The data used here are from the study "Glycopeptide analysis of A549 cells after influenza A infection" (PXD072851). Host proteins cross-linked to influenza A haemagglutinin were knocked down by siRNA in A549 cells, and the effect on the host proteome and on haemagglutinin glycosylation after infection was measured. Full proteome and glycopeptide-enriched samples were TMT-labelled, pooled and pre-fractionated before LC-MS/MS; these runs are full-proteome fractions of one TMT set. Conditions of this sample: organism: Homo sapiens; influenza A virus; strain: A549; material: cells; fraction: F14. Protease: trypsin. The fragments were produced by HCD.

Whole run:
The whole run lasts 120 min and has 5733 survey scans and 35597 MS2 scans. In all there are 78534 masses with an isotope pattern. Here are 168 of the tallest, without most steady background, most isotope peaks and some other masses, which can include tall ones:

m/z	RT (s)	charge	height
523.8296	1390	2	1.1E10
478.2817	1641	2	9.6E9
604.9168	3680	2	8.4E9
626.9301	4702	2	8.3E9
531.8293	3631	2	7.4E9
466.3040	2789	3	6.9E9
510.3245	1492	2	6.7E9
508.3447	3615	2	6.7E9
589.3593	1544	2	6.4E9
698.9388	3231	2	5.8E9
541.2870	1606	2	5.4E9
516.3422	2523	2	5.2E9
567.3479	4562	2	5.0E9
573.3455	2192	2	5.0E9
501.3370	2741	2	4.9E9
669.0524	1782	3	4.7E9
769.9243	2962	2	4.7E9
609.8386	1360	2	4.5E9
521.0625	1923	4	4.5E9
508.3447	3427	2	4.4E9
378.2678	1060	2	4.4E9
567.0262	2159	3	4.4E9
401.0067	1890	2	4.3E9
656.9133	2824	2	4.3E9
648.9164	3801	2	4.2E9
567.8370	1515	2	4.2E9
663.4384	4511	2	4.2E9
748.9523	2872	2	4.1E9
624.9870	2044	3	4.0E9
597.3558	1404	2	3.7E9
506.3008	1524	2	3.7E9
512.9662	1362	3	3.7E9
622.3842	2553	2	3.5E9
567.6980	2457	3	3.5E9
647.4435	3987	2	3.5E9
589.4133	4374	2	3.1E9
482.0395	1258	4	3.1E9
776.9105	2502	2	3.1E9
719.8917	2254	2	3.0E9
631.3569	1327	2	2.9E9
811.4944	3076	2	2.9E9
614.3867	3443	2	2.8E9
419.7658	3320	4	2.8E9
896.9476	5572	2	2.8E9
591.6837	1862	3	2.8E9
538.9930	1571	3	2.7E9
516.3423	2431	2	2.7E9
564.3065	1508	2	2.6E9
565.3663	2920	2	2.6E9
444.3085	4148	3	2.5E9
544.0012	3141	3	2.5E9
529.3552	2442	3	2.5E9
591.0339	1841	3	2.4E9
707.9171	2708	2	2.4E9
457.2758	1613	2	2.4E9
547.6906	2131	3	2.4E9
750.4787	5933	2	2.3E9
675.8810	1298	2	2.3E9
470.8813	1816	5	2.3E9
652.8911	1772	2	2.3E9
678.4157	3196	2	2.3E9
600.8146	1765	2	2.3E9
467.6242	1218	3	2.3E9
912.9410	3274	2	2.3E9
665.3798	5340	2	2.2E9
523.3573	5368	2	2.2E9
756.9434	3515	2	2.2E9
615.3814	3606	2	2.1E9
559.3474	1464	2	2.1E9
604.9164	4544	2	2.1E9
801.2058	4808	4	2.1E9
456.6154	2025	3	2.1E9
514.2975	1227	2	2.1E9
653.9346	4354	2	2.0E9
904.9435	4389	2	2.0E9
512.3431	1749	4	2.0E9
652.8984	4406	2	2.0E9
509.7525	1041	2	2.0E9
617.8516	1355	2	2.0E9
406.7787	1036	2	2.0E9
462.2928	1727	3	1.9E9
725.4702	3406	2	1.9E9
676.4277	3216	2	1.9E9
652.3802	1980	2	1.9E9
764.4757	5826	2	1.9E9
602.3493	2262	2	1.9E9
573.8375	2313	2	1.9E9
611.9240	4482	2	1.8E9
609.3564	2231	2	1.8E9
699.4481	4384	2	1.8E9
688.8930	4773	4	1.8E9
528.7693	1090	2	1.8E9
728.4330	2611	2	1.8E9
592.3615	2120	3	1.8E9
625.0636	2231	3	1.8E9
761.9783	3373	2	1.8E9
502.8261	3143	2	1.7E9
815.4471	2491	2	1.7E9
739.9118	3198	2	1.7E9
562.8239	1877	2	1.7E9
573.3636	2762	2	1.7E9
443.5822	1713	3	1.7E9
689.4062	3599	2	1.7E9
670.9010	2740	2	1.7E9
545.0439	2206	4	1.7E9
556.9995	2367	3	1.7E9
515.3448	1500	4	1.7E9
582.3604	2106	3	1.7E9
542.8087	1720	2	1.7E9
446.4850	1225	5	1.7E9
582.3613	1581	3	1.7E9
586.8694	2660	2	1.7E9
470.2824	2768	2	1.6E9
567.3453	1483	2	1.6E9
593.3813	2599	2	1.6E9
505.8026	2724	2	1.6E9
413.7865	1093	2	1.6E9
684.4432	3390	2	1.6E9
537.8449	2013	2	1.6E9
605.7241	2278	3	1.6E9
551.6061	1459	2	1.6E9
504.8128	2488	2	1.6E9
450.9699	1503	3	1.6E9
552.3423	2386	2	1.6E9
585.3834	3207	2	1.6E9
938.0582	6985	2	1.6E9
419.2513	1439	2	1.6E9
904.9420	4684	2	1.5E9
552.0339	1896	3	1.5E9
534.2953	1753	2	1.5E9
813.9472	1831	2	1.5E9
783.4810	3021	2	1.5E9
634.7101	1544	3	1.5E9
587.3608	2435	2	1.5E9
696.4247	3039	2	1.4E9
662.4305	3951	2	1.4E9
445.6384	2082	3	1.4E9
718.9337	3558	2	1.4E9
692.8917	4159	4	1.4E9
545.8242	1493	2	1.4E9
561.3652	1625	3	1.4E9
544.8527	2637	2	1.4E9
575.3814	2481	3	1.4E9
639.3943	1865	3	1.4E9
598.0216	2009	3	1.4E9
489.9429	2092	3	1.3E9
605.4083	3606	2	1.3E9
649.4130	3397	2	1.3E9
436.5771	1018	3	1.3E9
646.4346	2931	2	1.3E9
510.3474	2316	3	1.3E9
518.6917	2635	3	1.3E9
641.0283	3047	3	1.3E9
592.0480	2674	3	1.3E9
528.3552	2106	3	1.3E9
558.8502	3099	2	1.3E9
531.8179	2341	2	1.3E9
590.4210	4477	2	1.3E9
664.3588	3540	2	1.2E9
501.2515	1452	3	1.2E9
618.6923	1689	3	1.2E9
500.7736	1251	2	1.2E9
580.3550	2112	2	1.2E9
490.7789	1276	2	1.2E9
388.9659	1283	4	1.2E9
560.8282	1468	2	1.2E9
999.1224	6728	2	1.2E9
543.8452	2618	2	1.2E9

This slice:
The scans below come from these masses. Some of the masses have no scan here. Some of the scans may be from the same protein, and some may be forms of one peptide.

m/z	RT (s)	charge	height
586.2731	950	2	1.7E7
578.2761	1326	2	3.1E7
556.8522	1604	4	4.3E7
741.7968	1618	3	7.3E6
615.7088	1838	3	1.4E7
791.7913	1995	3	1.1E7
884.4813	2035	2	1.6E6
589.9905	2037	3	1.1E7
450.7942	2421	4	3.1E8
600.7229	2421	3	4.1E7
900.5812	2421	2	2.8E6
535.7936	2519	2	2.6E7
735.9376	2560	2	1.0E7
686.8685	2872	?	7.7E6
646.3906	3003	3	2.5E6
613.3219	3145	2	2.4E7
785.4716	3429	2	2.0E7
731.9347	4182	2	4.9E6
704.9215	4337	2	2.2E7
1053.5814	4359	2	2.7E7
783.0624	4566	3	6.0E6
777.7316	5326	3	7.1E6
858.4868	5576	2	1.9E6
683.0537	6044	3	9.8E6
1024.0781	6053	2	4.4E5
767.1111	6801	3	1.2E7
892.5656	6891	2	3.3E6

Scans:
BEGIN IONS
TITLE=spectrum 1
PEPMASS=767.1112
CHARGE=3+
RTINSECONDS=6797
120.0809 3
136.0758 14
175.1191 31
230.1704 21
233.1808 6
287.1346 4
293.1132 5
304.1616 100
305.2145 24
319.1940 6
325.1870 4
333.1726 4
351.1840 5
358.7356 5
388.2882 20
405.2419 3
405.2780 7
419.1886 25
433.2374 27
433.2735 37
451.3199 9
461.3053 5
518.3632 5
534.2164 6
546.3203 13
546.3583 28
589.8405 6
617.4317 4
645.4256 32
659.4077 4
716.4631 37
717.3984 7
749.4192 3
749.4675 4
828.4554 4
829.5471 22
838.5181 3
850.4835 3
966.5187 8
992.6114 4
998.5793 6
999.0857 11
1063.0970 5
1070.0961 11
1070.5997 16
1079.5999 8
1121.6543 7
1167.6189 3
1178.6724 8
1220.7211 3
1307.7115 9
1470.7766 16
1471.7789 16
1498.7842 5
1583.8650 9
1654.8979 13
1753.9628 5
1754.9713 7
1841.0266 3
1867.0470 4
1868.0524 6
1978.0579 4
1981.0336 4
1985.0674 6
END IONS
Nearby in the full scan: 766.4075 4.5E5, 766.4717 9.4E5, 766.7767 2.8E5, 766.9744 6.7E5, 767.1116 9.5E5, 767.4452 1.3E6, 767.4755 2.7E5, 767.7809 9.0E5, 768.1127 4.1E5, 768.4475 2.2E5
Proposed peptide: [+304.2071]-QLVAIYEVLK[+304.2071]DDER
Match confidence: 99%
Alternative assignments: n/a
From: DnaJ homolog subfamily C member 1 (DNAJC1, Q96KC8)
Fragment annotation:
* 304.1616 = y2
* 716.4631 = b4
* 433.2735 = b1
* 645.4256 = b3
* 175.1191 = y1
* 546.3583 = b2
* 419.1886 = y3
* 305.2145 = whole tag
* 829.5471 = b5
* 1471.7789 = y9 isotope
* 1470.7766 = y9
* 136.0758 = imm(Y)
* 1654.8979 = y11
* 999.0857 = b12(2+) isotope
* 1583.8650 = y10
* 1307.7115 = y8
* 1178.6724 = y7
* 1079.5999 = y6
* 966.5187 = y5
* 1754.9713 = y12 isotope
* 405.2780 = a1
* 1121.6543 = b7
* 589.8405 = y7(2+)
* 1868.0524 = y13 isotope
* 534.2164 = y4
* 998.5793 = b12(2+)
* 518.3632 = a2
* 1753.9628 = y12
* 1063.0970 = b13(2+)
* 293.1132 = int(YE)
* 287.1346 = y2-NH3
* 617.4317 = a3
* 992.6114 = b6
* 1867.0470 = y13
* 1220.7211 = b8

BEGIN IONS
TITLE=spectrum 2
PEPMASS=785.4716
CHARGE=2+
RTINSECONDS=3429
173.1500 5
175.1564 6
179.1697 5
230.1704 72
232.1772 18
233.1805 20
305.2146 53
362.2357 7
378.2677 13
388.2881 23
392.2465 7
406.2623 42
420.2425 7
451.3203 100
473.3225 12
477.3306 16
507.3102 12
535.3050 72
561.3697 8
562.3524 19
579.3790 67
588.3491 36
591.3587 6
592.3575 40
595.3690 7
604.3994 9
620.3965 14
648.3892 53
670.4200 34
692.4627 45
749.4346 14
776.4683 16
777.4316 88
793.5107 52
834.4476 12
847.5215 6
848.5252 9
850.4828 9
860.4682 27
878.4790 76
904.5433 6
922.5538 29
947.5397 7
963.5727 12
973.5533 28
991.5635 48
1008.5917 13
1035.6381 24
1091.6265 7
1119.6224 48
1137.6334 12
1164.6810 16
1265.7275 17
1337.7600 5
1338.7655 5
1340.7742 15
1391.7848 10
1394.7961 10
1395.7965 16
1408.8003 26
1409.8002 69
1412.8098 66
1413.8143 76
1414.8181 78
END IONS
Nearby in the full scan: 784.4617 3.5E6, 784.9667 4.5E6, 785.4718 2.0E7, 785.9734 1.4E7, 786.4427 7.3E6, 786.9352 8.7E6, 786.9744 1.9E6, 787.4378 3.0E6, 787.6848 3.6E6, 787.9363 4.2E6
Proposed peptide: [+304.2071]-TELETLQK[+304.2071]
Match confidence: 99%
Alternative assignments: n/a
From: DnaJ homolog subfamily C member 1 (DNAJC1, Q96KC8)
Fragment annotation:
* 451.3203 = y1
* 777.4316 = b4
* 878.4790 = b5
* 535.3050 = b2
* 579.3790 = y2
* 648.3892 = b3
* 305.2146 = whole tag
* 793.5107 = y4
* 1119.6224 = b7
* 991.5635 = b6
* 692.4627 = y3
* 406.2623 = b1
* 922.5538 = y5
* 973.5533 = b6-H2O
* 860.4682 = b5-H2O
* 1035.6381 = y6
* 562.3524 = y2-NH3
* 1164.6810 = y7
* 776.4683 = precursor-H2O(2+)
* 620.3965 = a3
* 749.4346 = a4
* 378.2677 = a1
* 963.5727 = a6
* 507.3102 = a2
* 850.4828 = a5
* 561.3697 = y2-H2O
* 1091.6265 = a7
* 904.5433 = y5-H2O

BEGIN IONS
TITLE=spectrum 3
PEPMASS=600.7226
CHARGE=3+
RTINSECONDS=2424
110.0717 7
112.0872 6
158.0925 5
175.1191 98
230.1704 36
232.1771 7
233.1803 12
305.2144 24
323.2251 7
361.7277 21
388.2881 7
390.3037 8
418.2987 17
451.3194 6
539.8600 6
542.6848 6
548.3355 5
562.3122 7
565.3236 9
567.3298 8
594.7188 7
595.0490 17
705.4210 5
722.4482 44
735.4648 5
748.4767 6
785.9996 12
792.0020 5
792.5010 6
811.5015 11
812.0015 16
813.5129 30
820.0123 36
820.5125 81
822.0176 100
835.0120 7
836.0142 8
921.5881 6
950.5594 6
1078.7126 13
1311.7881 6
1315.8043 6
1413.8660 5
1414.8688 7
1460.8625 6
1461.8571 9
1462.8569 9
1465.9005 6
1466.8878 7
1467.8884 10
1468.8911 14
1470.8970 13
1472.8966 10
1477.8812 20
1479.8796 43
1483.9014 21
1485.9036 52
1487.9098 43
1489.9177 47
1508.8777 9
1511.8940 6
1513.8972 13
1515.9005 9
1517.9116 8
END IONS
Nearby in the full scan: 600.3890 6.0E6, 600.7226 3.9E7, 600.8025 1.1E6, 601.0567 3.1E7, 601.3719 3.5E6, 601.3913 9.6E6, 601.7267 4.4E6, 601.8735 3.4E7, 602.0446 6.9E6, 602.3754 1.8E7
Proposed peptide: [+304.2071]-LK[+304.2071]LDK[+304.2071]DR
Match confidence: 90%
Alternative assignments: n/a
From: Large ribosomal subunit protein uL24 (RPL26, P61254) (or a close relative)
Fragment annotation:
* 175.1191 = y1
* 722.4482 = y3
* 305.2144 = whole tag
* 361.7277 = y3(2+)
* 418.2987 = b1
* 595.0490 = precursor-NH3(3+)
* 1078.7126 = b4
* 390.3037 = a1
* 594.7188 = precursor-H2O(3+)
* 539.8600 = b4(2+)
* 112.0872 = imm(R-NH3)
* 950.5594 = y5
* 158.0925 = y1-NH3
* 705.4210 = y3-NH3

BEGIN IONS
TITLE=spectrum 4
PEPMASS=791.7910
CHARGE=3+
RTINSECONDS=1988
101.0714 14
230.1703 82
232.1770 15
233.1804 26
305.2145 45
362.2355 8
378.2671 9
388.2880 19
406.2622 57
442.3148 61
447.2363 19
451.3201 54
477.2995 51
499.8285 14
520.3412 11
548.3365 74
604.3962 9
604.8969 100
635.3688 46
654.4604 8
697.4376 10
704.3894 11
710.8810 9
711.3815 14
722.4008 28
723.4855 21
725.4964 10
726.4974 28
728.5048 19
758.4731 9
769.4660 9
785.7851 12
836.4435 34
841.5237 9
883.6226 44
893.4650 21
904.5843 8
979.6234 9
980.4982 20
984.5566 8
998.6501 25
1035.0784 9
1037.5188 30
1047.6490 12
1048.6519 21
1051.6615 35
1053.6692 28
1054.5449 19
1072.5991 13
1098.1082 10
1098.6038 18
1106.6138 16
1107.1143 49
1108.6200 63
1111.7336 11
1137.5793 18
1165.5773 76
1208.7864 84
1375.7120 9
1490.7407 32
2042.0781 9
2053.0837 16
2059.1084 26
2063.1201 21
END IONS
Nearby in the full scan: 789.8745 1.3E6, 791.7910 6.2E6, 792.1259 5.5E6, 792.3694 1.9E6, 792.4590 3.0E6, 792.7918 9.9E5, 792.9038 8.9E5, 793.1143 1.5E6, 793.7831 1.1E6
Proposed peptide: [+304.2071]-TAASSNGSGQPLDK[+304.2071]K[+304.2071]
Match confidence: 99%
Alternative assignments: n/a
From: Interferon-stimulated 20 kDa exonuclease-like 2 (ISG20L2, Q9H9L3)
Fragment annotation:
* 604.8969 = y5(2+)
* 1208.7864 = y5
* 1165.5773 = b10
* 548.3365 = b3
* 442.3148 = y2(2+)
* 406.2622 = b1
* 451.3201 = y1
* 477.2995 = b2
* 635.3688 = b4
* 305.2145 = whole tag
* 883.6226 = y2
* 836.4435 = b6
* 1490.7407 = b13
* 1037.5188 = b9
* 722.4008 = b5
* 998.6501 = y3
* 893.4650 = b7
* 980.4982 = b8
* 1137.5793 = a10
* 101.0714 = imm(Q)
* 499.8285 = y3(2+)
* 785.7851 = precursor-H2O(3+)
* 1111.7336 = y4
* 520.3412 = a3
* 704.3894 = b5-H2O
* 697.4376 = y7(2+)
* 769.4660 = y9(2+)
* 758.4731 = int(PLDK[+304.2071])
* 1375.7120 = b12
* 378.2671 = a1
* 984.5566 = y14(2+)

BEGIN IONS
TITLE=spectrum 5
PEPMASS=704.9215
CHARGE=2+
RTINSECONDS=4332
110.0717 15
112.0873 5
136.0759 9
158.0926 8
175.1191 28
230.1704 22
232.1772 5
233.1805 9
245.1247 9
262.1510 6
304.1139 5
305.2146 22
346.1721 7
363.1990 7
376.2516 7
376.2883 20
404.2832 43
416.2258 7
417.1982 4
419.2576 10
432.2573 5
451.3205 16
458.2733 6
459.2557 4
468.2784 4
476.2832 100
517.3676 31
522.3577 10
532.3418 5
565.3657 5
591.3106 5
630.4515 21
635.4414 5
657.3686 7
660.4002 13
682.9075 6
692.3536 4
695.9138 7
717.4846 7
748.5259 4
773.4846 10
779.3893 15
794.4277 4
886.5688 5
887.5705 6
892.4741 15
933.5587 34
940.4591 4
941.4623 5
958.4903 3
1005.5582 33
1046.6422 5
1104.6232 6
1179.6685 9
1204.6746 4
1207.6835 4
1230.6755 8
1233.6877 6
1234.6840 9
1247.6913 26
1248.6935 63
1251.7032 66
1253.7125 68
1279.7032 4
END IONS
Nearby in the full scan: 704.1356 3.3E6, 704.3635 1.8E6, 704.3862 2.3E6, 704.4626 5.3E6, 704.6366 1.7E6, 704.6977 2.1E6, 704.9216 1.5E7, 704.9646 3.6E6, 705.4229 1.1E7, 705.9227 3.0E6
Proposed peptide: [+304.2071]-VLISTDLTSR
Match confidence: 99%
Alternative assignments: n/a
From: Probable ATP-dependent RNA helicase DDX20 (DDX20, Q9UHI6)
Fragment annotation:
* 476.2832 = y4
* 404.2832 = b1
* 933.5587 = b6
* 1005.5582 = y9
* 517.3676 = b2
* 175.1191 = y1
* 305.2146 = whole tag
* 630.4515 = b3
* 376.2883 = a1
* 892.4741 = y8
* 779.3893 = y7
* 245.1247 = y2-NH3
* 158.0926 = y1-NH3
* 695.9138 = precursor-H2O(2+)
* 363.1990 = y3
* 717.4846 = b4
* 346.1721 = y3-NH3
* 458.2733 = y4-H2O
* 262.1510 = y2
* 1046.6422 = b7
* 112.0873 = imm(R-NH3)
* 591.3106 = y5
* 304.1139 = int(STD)
* 692.3536 = y6
* 417.1982 = int(ISTD)
* 459.2557 = y4-NH3
Probably mixed in: [+304.2071]-YLDEDTIYHLQPSGR [z=3] - y4 416.2258, y6 657.3686, y7 794.4277, b5 940.4591

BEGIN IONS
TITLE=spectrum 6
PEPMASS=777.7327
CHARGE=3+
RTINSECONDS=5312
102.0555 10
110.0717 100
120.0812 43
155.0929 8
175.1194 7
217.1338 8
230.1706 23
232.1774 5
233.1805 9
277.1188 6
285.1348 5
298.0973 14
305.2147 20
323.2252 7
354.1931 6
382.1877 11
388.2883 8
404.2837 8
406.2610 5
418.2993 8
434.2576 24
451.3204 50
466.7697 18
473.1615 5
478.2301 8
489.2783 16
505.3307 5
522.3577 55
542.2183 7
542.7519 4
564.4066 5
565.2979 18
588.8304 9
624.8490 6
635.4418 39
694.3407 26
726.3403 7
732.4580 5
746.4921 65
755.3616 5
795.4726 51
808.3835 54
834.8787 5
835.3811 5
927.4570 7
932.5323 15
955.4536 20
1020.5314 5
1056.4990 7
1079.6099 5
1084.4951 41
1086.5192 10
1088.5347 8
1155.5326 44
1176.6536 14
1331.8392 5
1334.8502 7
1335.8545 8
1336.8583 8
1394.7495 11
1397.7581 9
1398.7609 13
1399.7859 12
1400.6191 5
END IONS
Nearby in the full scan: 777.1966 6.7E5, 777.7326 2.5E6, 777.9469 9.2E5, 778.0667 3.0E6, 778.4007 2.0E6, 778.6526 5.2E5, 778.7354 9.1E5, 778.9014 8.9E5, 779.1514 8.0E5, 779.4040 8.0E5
Proposed peptide: [+304.2071]-EMENFEAPFHC[+57.0215]LAK[+304.2071]
Match confidence: 99%
Alternative assignments: n/a
From: Intraflagellar transport protein 27 homolog (IFT27, Q9BW83)
Fragment annotation:
* 110.0717 = imm(H)
* 522.3577 = y2
* 808.3835 = b4
* 795.4726 = y4
* 451.3204 = y1
* 1155.5326 = b7
* 120.0812 = imm(F)
* 1084.4951 = b6
* 635.4418 = y3
* 694.3407 = b3
* 434.2576 = b1
* 955.4536 = b5
* 305.2147 = whole tag
* 565.2979 = b2
* 466.7697 = y5(2+)
* 932.5323 = y5
* 298.0973 = int(HC[+57.0215])
* 1176.6536 = y7
* 382.1877 = int(PFH)
* 102.0555 = imm(E)
* 588.8304 = y7(2+)
* 927.4570 = a5
* 1056.4990 = a6
* 542.2183 = int(PFHC[+57.0215])
* 726.3403 = int(PFHC[+57.0215]LA)
* 277.1188 = int(FE)
* 505.3307 = y2-NH3
* 285.1348 = int(FH)
* 1079.6099 = y6
* 406.2610 = a1

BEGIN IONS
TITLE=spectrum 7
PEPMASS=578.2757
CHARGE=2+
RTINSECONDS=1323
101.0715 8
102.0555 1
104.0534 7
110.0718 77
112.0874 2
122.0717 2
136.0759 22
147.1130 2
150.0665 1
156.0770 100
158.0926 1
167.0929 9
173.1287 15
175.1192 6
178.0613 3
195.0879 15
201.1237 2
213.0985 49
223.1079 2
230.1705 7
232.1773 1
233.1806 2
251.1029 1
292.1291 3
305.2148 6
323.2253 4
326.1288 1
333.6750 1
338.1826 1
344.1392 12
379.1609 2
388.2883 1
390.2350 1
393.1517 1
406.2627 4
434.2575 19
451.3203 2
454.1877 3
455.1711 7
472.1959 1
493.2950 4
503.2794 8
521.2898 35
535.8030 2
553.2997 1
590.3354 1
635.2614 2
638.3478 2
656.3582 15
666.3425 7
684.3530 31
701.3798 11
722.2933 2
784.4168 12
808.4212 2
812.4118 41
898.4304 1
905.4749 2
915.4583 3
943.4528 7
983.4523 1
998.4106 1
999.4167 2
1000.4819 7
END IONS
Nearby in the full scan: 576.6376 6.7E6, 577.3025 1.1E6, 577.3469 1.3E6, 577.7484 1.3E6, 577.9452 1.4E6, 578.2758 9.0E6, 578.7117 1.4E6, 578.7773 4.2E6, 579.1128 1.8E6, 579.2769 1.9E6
Proposed peptide: [+304.2071]-ESYQMGH
Match confidence: 99%
Alternative assignments: n/a
From: Disintegrin and metalloproteinase domain-containing protein 10 (ADAM10, O14672)
Fragment annotation:
* 156.0770 = y1
* 110.0718 = imm(H)
* 213.0985 = y2
* 812.4118 = b4
* 521.2898 = b2
* 684.3530 = b3
* 136.0759 = imm(Y)
* 434.2575 = b1
* 656.3582 = a3
* 195.0879 = y2-H2O
* 784.4168 = a4
* 344.1392 = y3
* 101.0715 = imm(Q)
* 503.2794 = b2-H2O
* 455.1711 = y4-NH3
* 943.4528 = b5
* 104.0534 = imm(M)
* 1000.4819 = b6
* 666.3425 = b3-H2O
* 305.2148 = whole tag
* 406.2627 = a1
* 493.2950 = a2
* 915.4583 = a5
* 454.1877 = y4-H2O
* 292.1291 = int(YQ)
* 722.2933 = y6
* 379.1609 = int(SYQ)
* 223.1079 = int(SY-CO)
* 635.2614 = y5
* 326.1288 = y3-H2O
* 472.1959 = y4
* 983.4523 = b6-NH3
* 102.0555 = imm(E)
* 251.1029 = int(SY)

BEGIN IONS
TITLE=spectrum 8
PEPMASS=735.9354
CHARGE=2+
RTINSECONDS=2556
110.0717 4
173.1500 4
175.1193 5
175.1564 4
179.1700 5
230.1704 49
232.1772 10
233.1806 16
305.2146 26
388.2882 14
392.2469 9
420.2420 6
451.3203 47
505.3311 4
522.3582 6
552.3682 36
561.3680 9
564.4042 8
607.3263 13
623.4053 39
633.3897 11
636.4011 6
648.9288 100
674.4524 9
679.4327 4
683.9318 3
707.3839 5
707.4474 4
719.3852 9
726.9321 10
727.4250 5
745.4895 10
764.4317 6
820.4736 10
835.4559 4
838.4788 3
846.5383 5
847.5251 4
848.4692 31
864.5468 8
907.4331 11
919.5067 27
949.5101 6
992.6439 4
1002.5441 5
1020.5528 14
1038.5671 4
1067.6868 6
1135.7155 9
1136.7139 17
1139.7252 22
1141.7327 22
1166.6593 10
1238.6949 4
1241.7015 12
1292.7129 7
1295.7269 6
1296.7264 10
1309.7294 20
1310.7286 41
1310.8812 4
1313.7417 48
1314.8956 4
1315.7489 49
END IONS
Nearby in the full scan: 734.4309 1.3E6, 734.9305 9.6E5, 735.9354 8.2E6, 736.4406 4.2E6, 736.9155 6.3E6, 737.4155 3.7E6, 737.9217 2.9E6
Proposed peptide: [+304.2071]-SLDIDTAK[+304.2071]
Match confidence: 65%
Alternative assignments: n/a
From: DCN1-like protein 5 (DCUN1D5, Q9BTE7), if the peptide is right
Fragment annotation:
* 451.3203 = y1
* 623.4053 = y3
* 848.4692 = b5
* 305.2146 = whole tag
* 1020.5528 = b7
* 726.9321 = precursor-H2O(2+)
* 820.4736 = a5
* 392.2469 = b1
* 522.3582 = y2
* 949.5101 = b6
* 727.4250 = precursor-NH3(2+)
* 1002.5441 = b7-H2O
* 505.3311 = b2

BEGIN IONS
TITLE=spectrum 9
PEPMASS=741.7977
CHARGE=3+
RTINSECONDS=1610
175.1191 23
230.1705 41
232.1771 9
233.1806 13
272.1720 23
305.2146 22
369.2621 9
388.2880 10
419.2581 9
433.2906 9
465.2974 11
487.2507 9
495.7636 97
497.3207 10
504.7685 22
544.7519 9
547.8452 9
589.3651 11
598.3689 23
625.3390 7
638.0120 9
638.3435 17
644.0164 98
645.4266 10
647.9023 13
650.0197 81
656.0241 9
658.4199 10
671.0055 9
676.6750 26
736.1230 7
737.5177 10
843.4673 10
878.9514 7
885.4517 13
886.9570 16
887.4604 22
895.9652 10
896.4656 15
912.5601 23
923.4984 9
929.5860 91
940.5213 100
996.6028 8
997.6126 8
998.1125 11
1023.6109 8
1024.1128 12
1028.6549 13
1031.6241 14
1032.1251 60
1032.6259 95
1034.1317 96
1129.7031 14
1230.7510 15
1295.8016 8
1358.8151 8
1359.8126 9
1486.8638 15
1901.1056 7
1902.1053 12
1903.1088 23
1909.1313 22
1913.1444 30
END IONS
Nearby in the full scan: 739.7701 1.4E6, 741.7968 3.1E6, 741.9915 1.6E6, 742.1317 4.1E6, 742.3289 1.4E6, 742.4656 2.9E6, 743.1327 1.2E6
Proposed peptide: [+304.2071]-K[+304.2071]QQTTVPQK[+304.2071]PR
Match confidence: 99%
Alternative assignments: n/a
From: Polymerase delta-interacting protein 3 (POLDIP3, Q9BY77)
Fragment annotation:
* 929.5860 = y5
* 272.1720 = y2
* 598.3689 = b5(2+)
* 912.5601 = y5-NH3
* 175.1191 = y1
* 305.2146 = whole tag
* 1486.8638 = y10
* 1230.7510 = y8
* 1129.7031 = y7
* 1028.6549 = y6
* 647.9023 = b6(2+)
* 589.3651 = b5-H2O(2+)
* 465.2974 = y5(2+)
* 737.5177 = b1
* 658.4199 = int(PQK[+304.2071])
* 497.3207 = b3(2+)
* 1359.8126 = y9 isotope
* 547.8452 = b4(2+)
* 369.2621 = b1(2+)
* 433.2906 = b2(2+)
* 1358.8151 = y9
* 736.1230 = precursor-NH3(3+)

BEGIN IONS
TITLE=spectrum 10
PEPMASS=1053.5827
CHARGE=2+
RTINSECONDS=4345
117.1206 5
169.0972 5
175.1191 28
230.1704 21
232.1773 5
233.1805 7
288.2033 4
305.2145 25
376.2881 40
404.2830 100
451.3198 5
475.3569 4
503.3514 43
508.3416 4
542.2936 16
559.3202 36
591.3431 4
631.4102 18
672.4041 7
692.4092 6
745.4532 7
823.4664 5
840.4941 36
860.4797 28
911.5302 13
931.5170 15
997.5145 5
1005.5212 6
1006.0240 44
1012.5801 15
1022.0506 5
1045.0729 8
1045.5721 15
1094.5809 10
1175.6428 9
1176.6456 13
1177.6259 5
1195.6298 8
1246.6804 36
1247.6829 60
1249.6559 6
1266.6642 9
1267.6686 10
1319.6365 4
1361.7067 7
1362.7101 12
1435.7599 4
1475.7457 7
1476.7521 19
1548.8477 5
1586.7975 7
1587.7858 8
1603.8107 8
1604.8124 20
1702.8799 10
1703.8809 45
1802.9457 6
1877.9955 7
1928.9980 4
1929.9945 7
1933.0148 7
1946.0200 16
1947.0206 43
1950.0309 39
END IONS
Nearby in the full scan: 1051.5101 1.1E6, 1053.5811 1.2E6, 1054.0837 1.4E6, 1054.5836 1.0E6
Proposed peptide: [+304.2071]-VVQNDAYTAPALPSSIR
Match confidence: 99%
Alternative assignments: n/a
From: Polymerase delta-interacting protein 3 (POLDIP3, Q9BY77)
Fragment annotation:
* 404.2830 = b1
* 503.3514 = b2
* 376.2881 = a1
* 559.3202 = y5
* 840.4941 = y8
* 1246.6804 = y12
* 860.4797 = b5
* 175.1191 = y1
* 305.2145 = whole tag
* 631.4102 = b3
* 542.2936 = y5-NH3
* 931.5170 = b6
* 1012.5801 = y10
* 1045.5721 = precursor-NH3(2+) isotope
* 911.5302 = y9
* 1176.6456 = y11 isotope
* 1702.8799 = y16
* 1267.6686 = b9 isotope
* 1094.5809 = b7
* 1175.6428 = y11
* 1266.6642 = b9
* 1195.6298 = b8
* 1045.0729 = precursor-NH3(2+)
* 1603.8107 = y15
* 745.4532 = b4
* 1361.7067 = y13
* 1475.7457 = y14
* 672.4041 = y6
* 1177.6259 = b8-H2O
* 823.4664 = y8-NH3
* 169.0972 = int(AP)
* 475.3569 = a2
* 288.2033 = y2

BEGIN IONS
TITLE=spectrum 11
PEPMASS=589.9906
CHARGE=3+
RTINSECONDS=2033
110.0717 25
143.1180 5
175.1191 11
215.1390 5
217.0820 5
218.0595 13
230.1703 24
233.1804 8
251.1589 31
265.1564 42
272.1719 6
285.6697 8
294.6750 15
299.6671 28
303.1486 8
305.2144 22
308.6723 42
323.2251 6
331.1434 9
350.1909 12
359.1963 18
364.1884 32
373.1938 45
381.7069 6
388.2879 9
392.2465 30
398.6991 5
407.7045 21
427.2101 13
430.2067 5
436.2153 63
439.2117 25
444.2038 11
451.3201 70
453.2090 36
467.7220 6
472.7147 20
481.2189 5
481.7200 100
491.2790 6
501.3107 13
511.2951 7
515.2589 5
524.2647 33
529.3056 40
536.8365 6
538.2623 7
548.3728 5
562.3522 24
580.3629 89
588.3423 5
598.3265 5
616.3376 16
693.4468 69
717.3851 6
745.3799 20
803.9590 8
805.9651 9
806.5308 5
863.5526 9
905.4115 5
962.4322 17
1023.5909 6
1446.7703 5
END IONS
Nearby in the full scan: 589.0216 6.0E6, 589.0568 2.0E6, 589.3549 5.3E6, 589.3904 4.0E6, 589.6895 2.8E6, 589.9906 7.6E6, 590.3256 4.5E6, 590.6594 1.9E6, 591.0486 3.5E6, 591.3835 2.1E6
Proposed peptide: [+304.2071]-SHSEC[+57.0215]GIIEK[+304.2071]
Match confidence: 99%
Alternative assignments: n/a
From: Probable ATP-dependent RNA helicase DDX20 (DDX20, Q9UHI6)
Fragment annotation:
* 481.7200 = b6(2+)
* 580.3629 = y2
* 451.3201 = y1
* 693.4468 = y3
* 373.1938 = b4(2+)
* 308.6723 = b3(2+)
* 265.1564 = b2(2+)
* 529.3056 = b2
* 453.2090 = b5(2+)
* 364.1884 = b4-H2O(2+)
* 392.2465 = b1
* 299.6671 = b3-H2O(2+)
* 110.0717 = imm(H)
* 562.3522 = y2-H2O
* 305.2144 = whole tag
* 745.3799 = b4
* 472.7147 = b6-H2O(2+)
* 962.4322 = b6
* 616.3376 = b3
* 218.0595 = int(C[+57.0215]G)
* 501.3107 = a2
* 444.2038 = b5-H2O(2+)
* 863.5526 = y5
* 331.1434 = int(C[+57.0215]GI)
* 511.2951 = b2-H2O
* 538.2623 = b7(2+)
* 1023.5909 = y6
* 717.3851 = a4
* 806.5308 = y4
* 598.3265 = b3-H2O
* 905.4115 = b5
* 588.3423 = a3
* 217.0820 = int(SE)

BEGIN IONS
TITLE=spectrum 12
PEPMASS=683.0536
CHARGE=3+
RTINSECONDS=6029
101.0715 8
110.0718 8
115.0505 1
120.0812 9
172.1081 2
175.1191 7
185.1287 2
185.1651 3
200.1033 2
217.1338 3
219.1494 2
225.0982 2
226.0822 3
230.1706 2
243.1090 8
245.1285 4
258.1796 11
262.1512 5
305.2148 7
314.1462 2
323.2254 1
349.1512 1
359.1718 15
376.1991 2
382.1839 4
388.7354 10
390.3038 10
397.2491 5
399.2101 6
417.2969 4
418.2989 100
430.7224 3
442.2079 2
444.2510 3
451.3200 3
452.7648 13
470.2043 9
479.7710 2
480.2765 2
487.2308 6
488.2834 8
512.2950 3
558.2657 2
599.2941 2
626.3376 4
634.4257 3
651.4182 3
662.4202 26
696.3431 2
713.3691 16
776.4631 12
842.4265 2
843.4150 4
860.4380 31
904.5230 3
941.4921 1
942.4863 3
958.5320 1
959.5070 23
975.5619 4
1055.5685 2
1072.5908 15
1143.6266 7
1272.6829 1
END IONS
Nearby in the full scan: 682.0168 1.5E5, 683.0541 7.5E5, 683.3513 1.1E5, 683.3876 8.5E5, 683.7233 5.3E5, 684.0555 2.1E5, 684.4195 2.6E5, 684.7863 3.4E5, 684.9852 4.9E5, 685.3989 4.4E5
Proposed peptide: [+304.2071]-IPFNQALVFSNLHSR
Match confidence: 99%
Alternative assignments: n/a
From: Probable ATP-dependent RNA helicase DDX20 (DDX20, Q9UHI6)
Fragment annotation:
* 418.2989 = b1
* 860.4380 = y7
* 662.4202 = b3
* 959.5070 = y8
* 713.3691 = y6
* 359.1718 = int(PFN)
* 1072.5908 = y9
* 776.4631 = b4
* 390.3038 = a1
* 120.0812 = imm(F)
* 101.0715 = imm(Q)
* 243.1090 = int(NQ)
* 110.0718 = imm(H)
* 305.2148 = whole tag
* 1143.6266 = y10
* 175.1191 = y1
* 487.2308 = int(PFNQ)
* 399.2101 = y3
* 262.1512 = y2
* 382.1839 = y3-NH3
* 975.5619 = b6
* 626.3376 = y5
* 843.4150 = y7-NH3
* 245.1285 = int(PF)
* 904.5230 = b5
* 217.1338 = int(PF-CO)
* 512.2950 = y4
* 942.4863 = y8-NH3
* 634.4257 = a3
* 430.7224 = y7(2+)
* 314.1462 = int(NQA)
* 1055.5685 = y9-NH3
* 172.1081 = int(QA-CO)
* 696.3431 = y6-NH3
* 185.1287 = int(AL)
* 558.2657 = int(PFNQA)
* 225.0982 = int(HS)
* 200.1033 = int(QA)
* 842.4265 = y7-H2O
* 958.5320 = b6-NH3
* 941.4921 = y8-H2O
* 349.1512 = int(FSN)

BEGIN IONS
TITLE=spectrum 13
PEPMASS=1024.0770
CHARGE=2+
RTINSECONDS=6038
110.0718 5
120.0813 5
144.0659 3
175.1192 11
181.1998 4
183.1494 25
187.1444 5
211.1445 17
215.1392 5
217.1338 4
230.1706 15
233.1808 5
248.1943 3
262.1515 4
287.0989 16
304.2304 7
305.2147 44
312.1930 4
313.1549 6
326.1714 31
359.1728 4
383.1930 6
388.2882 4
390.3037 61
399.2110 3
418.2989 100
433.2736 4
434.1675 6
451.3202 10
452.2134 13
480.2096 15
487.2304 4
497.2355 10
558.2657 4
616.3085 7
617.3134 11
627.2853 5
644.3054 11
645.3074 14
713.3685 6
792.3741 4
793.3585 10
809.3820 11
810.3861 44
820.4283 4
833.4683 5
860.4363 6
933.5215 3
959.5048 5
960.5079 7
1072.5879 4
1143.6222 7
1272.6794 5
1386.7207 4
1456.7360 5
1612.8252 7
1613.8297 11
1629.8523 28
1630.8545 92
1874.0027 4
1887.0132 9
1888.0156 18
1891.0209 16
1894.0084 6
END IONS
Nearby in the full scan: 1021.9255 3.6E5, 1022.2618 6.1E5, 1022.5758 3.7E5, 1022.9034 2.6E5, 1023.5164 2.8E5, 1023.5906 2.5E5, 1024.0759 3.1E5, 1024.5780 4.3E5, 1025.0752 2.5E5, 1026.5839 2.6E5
The same neutral mass as scan 12, at another charge and at about the same time. Recurring here: scan 12's y1, y2, y3, y6, y7, y8, y9 and y10.
Proposed peptide: [+304.2071]-IPFNQALVFSNLHSR
Match confidence: 99%
Alternative assignments: n/a
From: Probable ATP-dependent RNA helicase DDX20 (DDX20, Q9UHI6)
Fragment annotation:
* 418.2989 = b1
* 390.3037 = a1
* 305.2147 = whole tag
* 1629.8523 = y14
* 1613.8297 = y14-NH3 isotope
* 175.1192 = y1
* 1143.6222 = y10
* 1612.8252 = y14-NH3
* 860.4363 = y7
* 713.3685 = y6
* 959.5048 = y8
* 120.0813 = imm(F)
* 110.0718 = imm(H)
* 359.1728 = int(PFN)
* 487.2304 = int(PFNQ)
* 558.2657 = int(PFNQA)
* 1072.5879 = y9
* 262.1515 = y2
* 399.2110 = y3

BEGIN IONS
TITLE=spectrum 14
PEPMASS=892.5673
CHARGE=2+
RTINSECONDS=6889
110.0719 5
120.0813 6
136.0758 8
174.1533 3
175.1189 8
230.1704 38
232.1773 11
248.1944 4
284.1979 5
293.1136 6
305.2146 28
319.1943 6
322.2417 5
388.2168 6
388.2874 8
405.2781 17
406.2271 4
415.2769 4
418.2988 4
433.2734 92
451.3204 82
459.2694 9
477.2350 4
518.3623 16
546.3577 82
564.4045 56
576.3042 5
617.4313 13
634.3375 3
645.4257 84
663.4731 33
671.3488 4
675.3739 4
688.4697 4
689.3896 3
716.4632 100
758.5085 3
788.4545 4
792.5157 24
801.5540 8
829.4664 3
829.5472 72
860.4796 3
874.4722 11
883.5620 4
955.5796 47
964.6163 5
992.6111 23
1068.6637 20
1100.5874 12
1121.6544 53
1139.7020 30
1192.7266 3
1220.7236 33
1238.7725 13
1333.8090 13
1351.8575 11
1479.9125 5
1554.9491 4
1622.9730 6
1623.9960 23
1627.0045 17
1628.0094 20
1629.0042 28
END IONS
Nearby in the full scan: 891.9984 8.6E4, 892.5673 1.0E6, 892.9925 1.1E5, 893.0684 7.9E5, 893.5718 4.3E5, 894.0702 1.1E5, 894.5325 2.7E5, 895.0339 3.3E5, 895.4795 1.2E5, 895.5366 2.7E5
Relative to scan 1, the neutral mass is about 515.19 Da lighter. Shared peaks include that scan's b1, b2, b3, b4, b5, b6, b7 and b8. Shifted by that mass: that scan's y5 to 451.3204 (y1 here), y6 to 564.4045 (y2 here), y7 to 663.4731 (y3 here), y8 to 792.5157 (y4 here), y9 to 955.5796 (y5 here).
Proposed peptide: [+304.2071]-QLVAIYEVLK[+304.2071]
Match confidence: 99%
Alternative assignments: n/a
From: DnaJ homolog subfamily C member 1 (DNAJC1, Q96KC8)
Fragment annotation:
* 716.4632 = b4
* 433.2734 = b1
* 645.4257 = b3
* 451.3204 = y1
* 546.3577 = b2
* 829.5472 = b5
* 564.4045 = y2
* 1121.6544 = b7
* 955.5796 = y5
* 663.4731 = y3
* 1220.7236 = b8
* 1139.7020 = y7
* 305.2146 = whole tag
* 792.5157 = y4
* 992.6111 = b6
* 1068.6637 = y6
* 405.2781 = a1
* 518.3623 = a2
* 617.4313 = a3
* 1333.8090 = b9
* 1238.7725 = y8
* 1351.8575 = y9
* 801.5540 = a5
* 136.0758 = imm(Y)
* 293.1136 = int(YE)
* 284.1979 = int(LVA)
* 964.6163 = a6
* 883.5620 = precursor-H2O(2+)
* 688.4697 = a4
* 477.2350 = int(AIYE)
* 1192.7266 = a8

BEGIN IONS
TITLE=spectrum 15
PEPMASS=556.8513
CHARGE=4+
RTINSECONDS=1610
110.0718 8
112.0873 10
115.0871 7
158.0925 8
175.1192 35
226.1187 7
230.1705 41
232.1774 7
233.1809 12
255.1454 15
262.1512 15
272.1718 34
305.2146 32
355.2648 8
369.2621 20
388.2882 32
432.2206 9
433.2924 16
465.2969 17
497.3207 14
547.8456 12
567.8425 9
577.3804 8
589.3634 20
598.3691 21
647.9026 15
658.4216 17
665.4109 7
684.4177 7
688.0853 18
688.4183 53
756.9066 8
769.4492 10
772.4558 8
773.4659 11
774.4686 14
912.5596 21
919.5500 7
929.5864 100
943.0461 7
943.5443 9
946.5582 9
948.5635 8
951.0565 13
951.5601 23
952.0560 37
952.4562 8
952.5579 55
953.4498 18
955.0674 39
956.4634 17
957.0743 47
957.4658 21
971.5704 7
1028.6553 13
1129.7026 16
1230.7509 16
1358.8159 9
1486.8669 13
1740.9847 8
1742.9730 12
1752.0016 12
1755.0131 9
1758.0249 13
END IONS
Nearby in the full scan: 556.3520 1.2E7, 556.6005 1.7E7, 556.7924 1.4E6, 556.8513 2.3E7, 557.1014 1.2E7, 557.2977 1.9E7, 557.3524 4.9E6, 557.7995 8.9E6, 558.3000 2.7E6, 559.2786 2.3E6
Proposed peptide: [+304.2071]-K[+304.2071]QQTTVPQK[+304.2071]PR via the M+1 peak
Match confidence: 99%
Alternative assignments: n/a
From: Polymerase delta-interacting protein 3 (POLDIP3, Q9BY77)
Fragment annotation:
* 929.5864 = y5
* 175.1192 = y1
* 272.1718 = y2
* 305.2146 = whole tag
* 598.3691 = b5(2+)
* 912.5596 = y5-NH3
* 589.3634 = b5-H2O(2+)
* 369.2621 = b1(2+)
* 465.2969 = y5(2+)
* 658.4216 = int(PQK[+304.2071])
* 1230.7509 = y8
* 1129.7026 = y7
* 433.2924 = b2(2+)
* 647.9026 = b6(2+)
* 255.1454 = y2-NH3
* 497.3207 = b3(2+)
* 1486.8669 = y10
* 1028.6553 = y6
* 547.8456 = b4(2+)
* 112.0873 = imm(R-NH3)
* 1358.8159 = y9
* 158.0925 = y1-NH3

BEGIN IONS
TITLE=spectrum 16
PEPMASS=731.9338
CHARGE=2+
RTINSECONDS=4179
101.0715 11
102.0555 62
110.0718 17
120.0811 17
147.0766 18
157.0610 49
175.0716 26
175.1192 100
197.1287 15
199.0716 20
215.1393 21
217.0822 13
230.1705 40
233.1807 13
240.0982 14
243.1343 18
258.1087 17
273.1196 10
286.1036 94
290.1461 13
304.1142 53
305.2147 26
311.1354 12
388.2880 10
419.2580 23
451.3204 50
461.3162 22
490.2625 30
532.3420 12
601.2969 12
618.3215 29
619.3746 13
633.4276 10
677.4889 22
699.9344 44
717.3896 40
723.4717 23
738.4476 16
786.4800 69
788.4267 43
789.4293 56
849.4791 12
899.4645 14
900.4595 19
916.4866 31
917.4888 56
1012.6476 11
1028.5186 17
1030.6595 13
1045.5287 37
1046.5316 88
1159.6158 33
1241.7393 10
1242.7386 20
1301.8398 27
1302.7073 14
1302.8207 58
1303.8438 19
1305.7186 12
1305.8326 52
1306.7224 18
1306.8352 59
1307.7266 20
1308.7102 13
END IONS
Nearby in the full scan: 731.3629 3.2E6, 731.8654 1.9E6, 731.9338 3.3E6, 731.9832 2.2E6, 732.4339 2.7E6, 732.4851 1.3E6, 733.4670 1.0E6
Proposed peptide: unknown

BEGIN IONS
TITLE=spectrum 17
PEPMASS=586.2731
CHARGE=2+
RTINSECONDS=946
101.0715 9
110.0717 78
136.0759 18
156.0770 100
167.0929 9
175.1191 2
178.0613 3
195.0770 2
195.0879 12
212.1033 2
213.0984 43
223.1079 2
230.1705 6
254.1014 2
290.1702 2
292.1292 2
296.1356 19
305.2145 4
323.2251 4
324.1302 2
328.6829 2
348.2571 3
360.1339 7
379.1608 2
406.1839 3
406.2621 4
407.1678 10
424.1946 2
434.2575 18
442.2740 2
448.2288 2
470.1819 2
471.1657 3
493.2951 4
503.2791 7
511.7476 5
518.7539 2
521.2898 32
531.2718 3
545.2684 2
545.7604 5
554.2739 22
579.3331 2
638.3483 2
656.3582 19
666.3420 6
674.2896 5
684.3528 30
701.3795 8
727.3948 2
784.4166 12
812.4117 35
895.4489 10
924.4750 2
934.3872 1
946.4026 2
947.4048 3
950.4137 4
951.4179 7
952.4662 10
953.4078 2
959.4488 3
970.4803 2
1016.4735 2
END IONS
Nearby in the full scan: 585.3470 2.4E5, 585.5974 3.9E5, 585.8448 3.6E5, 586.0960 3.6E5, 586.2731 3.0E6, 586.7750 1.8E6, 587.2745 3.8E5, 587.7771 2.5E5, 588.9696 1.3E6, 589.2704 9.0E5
Relative to scan 7, the neutral mass is about 15.99 Da heavier. Recurring here: scan 7's b1, b2, b3, b4, y1 and y2. Shifted by that mass: scan 7's b5 to 959.4488, b6 to 1016.4735, y3 to 360.1339.
Proposed peptide: [+304.2071]-ESYQM[+15.9949]GH
Match confidence: 99%
Alternative assignments: n/a
From: Disintegrin and metalloproteinase domain-containing protein 10 (ADAM10, O14672)
Fragment annotation:
* 156.0770 = y1
* 110.0717 = imm(H)
* 213.0984 = y2
* 812.4117 = b4
* 521.2898 = b2
* 684.3528 = b3
* 554.2739 = precursor-CH4SO(2+)
* 656.3582 = a3
* 296.1356 = y3-CH4SO
* 434.2575 = b1
* 136.0759 = imm(Y)
* 195.0879 = y2-H2O
* 784.4166 = a4
* 895.4489 = b5-CH4SO
* 952.4662 = b6-CH4SO
* 101.0715 = imm(Q)
* 360.1339 = y3
* 503.2791 = b2-H2O
* 666.3420 = b3-H2O
* 674.2896 = y6-CH4SO
* 406.2621 = a1
* 493.2951 = a2
* 305.2145 = whole tag
* 959.4488 = b5
* 471.1657 = y4-NH3
* 424.1946 = y4-CH4SO
* 1016.4735 = b6
* 292.1292 = int(YQ)
* 470.1819 = y4-H2O
* 379.1608 = int(SYQ)

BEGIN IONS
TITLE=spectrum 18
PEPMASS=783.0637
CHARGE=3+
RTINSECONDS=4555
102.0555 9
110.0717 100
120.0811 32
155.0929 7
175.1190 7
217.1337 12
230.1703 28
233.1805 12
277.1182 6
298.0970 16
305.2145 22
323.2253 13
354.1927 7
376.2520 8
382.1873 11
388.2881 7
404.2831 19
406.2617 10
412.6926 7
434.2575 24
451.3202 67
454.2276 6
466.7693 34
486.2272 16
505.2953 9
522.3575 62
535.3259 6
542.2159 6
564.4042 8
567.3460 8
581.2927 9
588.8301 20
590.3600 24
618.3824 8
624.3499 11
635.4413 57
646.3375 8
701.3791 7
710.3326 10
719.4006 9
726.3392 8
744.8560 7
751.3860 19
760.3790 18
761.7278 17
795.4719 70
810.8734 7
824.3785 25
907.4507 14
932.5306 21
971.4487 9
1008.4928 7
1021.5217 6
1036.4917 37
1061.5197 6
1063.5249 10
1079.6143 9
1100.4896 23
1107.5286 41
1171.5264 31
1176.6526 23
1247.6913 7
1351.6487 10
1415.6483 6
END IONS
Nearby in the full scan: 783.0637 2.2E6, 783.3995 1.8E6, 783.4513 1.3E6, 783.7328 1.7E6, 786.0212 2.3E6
Relative to scan 6, the neutral mass is about 15.99 Da heavier. Shared peaks include that scan's y1, y2, y3, y4, y5, y5(2+), y7 and y7(2+). Moved by the same mass: scan 6's b2 to 581.2927, b3 to 710.3326, b4 to 824.3785, b5 to 971.4487, b6 to 1100.4896.
Proposed peptide: [+304.2071]-EM[+15.9949]ENFEAPFHC[+57.0215]LAK[+304.2071]
Match confidence: 99%
Alternative assignments: n/a
From: Intraflagellar transport protein 27 homolog (IFT27, Q9BW83)
Fragment annotation:
* 110.0717 = imm(H)
* 795.4719 = y4
* 451.3202 = y1
* 522.3575 = y2
* 635.4413 = y3
* 1107.5286 = b7-CH4SO
* 1036.4917 = b6-CH4SO
* 466.7693 = y5(2+)
* 120.0811 = imm(F)
* 1171.5264 = b7
* 824.3785 = b4
* 434.2575 = b1
* 1100.4896 = b6
* 1176.6526 = y7
* 305.2145 = whole tag
* 932.5306 = y5
* 588.8301 = y7(2+)
* 760.3790 = b4-CH4SO
* 761.7278 = precursor-CH4SO(3+)
* 298.0970 = int(HC[+57.0215])
* 907.4507 = b5-CH4SO
* 382.1873 = int(PFH)
* 624.3499 = y8(2+)
* 1351.6487 = b9-CH4SO
* 406.2617 = a1
* 710.3326 = b3
* 581.2927 = b2
* 102.0555 = imm(E)
* 971.4487 = b5
* 726.3392 = int(PFHC[+57.0215]LA)
* 646.3375 = b3-CH4SO
* 1247.6913 = y8
* 1415.6483 = b9
* 542.2159 = int(PFHC[+57.0215])
* 277.1182 = int(FE)

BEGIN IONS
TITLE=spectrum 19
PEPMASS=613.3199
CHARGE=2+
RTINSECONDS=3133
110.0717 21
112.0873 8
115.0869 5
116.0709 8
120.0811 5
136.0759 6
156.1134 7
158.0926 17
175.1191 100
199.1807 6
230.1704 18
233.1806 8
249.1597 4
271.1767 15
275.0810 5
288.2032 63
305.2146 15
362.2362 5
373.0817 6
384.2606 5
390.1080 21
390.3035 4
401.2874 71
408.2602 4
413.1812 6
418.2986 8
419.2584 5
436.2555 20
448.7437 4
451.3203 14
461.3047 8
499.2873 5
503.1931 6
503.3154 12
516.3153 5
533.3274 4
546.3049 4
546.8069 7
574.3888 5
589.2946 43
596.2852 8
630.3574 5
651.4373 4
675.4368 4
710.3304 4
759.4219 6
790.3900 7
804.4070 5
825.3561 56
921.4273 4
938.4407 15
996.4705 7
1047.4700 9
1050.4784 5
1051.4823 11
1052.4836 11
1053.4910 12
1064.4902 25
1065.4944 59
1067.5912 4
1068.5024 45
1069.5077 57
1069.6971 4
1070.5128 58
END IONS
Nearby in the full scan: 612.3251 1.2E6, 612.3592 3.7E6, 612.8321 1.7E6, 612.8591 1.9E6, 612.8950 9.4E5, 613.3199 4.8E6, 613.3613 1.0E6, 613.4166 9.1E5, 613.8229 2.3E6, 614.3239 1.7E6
Proposed peptide: [+304.2071]-MC[+57.0215]NDLLR
Match confidence: 99%
Alternative assignments: n/a
From: THO complex subunit 1 (THOC1, Q96FV9)
Fragment annotation:
* 175.1191 = y1
* 401.2874 = y3
* 288.2032 = y2
* 825.3561 = b4
* 390.1080 = int(C[+57.0215]ND)
* 436.2555 = b1
* 158.0926 = y1-NH3
* 271.1767 = y2-NH3
* 938.4407 = b5
* 305.2146 = whole tag
* 596.2852 = b2
* 112.0873 = imm(R-NH3)
* 790.3900 = y6
* 503.1931 = int(C[+57.0215]NDL)
* 516.3153 = y4
* 630.3574 = y5
* 499.2873 = y4-NH3
* 384.2606 = y3-NH3
* 275.0810 = int(C[+57.0215]N)
* 710.3304 = b3
* 408.2602 = a1

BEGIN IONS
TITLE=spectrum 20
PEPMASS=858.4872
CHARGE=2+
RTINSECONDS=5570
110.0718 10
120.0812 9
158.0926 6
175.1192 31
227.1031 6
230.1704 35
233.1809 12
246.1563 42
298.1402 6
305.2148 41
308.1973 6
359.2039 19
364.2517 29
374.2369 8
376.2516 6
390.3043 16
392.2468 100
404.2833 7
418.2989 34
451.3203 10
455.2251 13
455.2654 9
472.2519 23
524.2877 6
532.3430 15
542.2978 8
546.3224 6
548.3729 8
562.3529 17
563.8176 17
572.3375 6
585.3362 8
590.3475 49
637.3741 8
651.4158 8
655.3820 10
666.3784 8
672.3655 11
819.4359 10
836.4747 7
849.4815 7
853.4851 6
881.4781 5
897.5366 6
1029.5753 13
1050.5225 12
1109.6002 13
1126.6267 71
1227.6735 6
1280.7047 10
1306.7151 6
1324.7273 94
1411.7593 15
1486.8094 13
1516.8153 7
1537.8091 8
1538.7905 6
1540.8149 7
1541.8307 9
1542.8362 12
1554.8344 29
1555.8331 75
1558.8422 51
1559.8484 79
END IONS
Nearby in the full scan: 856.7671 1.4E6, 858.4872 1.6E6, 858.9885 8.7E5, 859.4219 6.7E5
Proposed peptide: [+304.2071]-SPTPPLFSLPEAR
Match confidence: 99%
Alternative assignments: n/a
From: THO complex subunit 1 (THOC1, Q96FV9)
Fragment annotation:
* 392.2468 = b1
* 1324.7273 = y12
* 1126.6267 = y10
* 590.3475 = b3
* 246.1563 = y2
* 305.2148 = whole tag
* 175.1192 = y1
* 364.2517 = a1
* 472.2519 = y4
* 563.8176 = y10(2+)
* 562.3529 = a3
* 455.2251 = y4-NH3
* 1109.6002 = y10-NH3
* 1029.5753 = y9
* 672.3655 = y6
* 819.4359 = y7
* 655.3820 = int(PPLFSL)
* 120.0812 = imm(F)
* 455.2654 = int(PPLF)
* 542.2978 = int(PPLFS)
* 585.3362 = y5
* 849.4815 = precursor-H2O(2+)
* 308.1973 = int(PPL)
* 897.5366 = b6
* 158.0926 = y1-NH3
* 1227.6735 = y11
* 1306.7151 = y12-H2O
* 572.3375 = b3-H2O
* 227.1031 = int(PE)
* 298.1402 = int(PEA)

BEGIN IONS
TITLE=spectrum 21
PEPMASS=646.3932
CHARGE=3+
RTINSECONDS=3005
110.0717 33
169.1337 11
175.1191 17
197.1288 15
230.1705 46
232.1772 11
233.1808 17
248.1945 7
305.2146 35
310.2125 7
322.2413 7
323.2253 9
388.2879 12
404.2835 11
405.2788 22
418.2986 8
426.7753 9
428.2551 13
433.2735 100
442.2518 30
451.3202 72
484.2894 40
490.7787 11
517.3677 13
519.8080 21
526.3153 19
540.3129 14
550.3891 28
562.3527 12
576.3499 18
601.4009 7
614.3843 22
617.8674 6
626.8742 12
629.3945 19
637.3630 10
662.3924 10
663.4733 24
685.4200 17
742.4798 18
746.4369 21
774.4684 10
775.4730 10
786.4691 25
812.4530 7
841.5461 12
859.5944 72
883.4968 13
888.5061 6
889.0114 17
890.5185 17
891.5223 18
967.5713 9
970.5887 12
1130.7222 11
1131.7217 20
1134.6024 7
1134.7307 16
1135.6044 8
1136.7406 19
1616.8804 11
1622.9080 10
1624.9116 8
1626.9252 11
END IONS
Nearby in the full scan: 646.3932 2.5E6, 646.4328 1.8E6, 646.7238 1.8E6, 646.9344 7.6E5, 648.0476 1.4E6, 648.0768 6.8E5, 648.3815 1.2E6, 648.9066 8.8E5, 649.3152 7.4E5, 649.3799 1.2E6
Proposed peptide: [+304.2071]-K[+304.2071]DDAITAYK[+304.2071]
Match confidence: 99%
Alternative assignments: n/a
From: Polymerase delta-interacting protein 3 (POLDIP3, Q9BY77)
Fragment annotation:
* 451.3202 = y1
* 484.2894 = b3(2+)
* 305.2146 = whole tag
* 786.4691 = y4
* 614.3843 = y2
* 519.8080 = b4(2+)
* 576.3499 = b5(2+)
* 685.4200 = y3
* 626.8742 = b6(2+)
* 970.5887 = y6
* 662.3924 = b7(2+)
* 967.5713 = b3
* 426.7753 = b2(2+)
* 617.8674 = b6-H2O(2+)

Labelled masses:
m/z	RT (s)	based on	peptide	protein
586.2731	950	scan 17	[+304.2071]-ESYQM[+15.9949]GH	ADAM10
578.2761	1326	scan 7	[+304.2071]-ESYQMGH	ADAM10
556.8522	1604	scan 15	[+304.2071]-K[+304.2071]QQTTVPQK[+304.2071]PR via the M+1 peak	POLDIP3
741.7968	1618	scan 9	[+304.2071]-K[+304.2071]QQTTVPQK[+304.2071]PR	POLDIP3
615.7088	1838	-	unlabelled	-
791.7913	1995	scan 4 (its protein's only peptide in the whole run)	[+304.2071]-TAASSNGSGQPLDK[+304.2071]K[+304.2071]	ISG20L2 (rests on one peptide)
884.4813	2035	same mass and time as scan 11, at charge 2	[+304.2071]-SHSEC[+57.0215]GIIEK[+304.2071]	DDX20
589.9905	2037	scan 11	[+304.2071]-SHSEC[+57.0215]GIIEK[+304.2071]	DDX20
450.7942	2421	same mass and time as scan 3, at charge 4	[+304.2071]-LK[+304.2071]LDK[+304.2071]DR	RPL26 (or a close relative)
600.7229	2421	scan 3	[+304.2071]-LK[+304.2071]LDK[+304.2071]DR	RPL26 (or a close relative)
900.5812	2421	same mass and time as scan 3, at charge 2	[+304.2071]-LK[+304.2071]LDK[+304.2071]DR	RPL26 (or a close relative)
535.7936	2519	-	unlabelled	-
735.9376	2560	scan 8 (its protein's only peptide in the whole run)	[+304.2071]-SLDIDTAK[+304.2071] (uncertain)	DCUN1D5, if the peptide is right (rests on one peptide)
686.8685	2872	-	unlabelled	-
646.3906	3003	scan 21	[+304.2071]-K[+304.2071]DDAITAYK[+304.2071]	POLDIP3
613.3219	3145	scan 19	[+304.2071]-MC[+57.0215]NDLLR	THOC1
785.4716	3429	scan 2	[+304.2071]-TELETLQK[+304.2071]	DNAJC1
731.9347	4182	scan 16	unlabelled	-
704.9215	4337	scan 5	[+304.2071]-VLISTDLTSR	DDX20
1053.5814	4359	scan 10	[+304.2071]-VVQNDAYTAPALPSSIR	POLDIP3
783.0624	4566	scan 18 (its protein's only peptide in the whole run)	[+304.2071]-EM[+15.9949]ENFEAPFHC[+57.0215]LAK[+304.2071]	IFT27 (rests on one peptide)
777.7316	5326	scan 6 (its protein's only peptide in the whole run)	[+304.2071]-EMENFEAPFHC[+57.0215]LAK[+304.2071]	IFT27 (rests on one peptide)
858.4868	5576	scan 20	[+304.2071]-SPTPPLFSLPEAR	THOC1
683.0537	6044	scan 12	[+304.2071]-IPFNQALVFSNLHSR	DDX20
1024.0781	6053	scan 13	[+304.2071]-IPFNQALVFSNLHSR	DDX20
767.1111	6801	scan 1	[+304.2071]-QLVAIYEVLK[+304.2071]DDER	DNAJC1
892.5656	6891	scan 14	[+304.2071]-QLVAIYEVLK[+304.2071]	DNAJC1

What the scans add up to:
- Scans 1, 2 and 14: 3 peptides of DnaJ homolog subfamily C member 1 (DNAJC1, Q96KC8). These scans cover residues 108-121 and 267-274 of its 554 residues.
- Scans 5, 11, 12 and 13: 3 peptides of Probable ATP-dependent RNA helicase DDX20 (DDX20, Q9UHI6). These scans cover residues 307-321, 362-371 and 520-529 of its 824 residues.
- Scans 9, 10, 15 and 21: 3 peptides of Polymerase delta-interacting protein 3 (POLDIP3, Q9BY77). These scans cover residues 102-112, 230-246 and 324-332 of its 421 residues.
- Scans 19 and 20: 2 peptides of THO complex subunit 1 (THOC1, Q96FV9). These scans cover residues 2-14 and 139-145 of its 657 residues.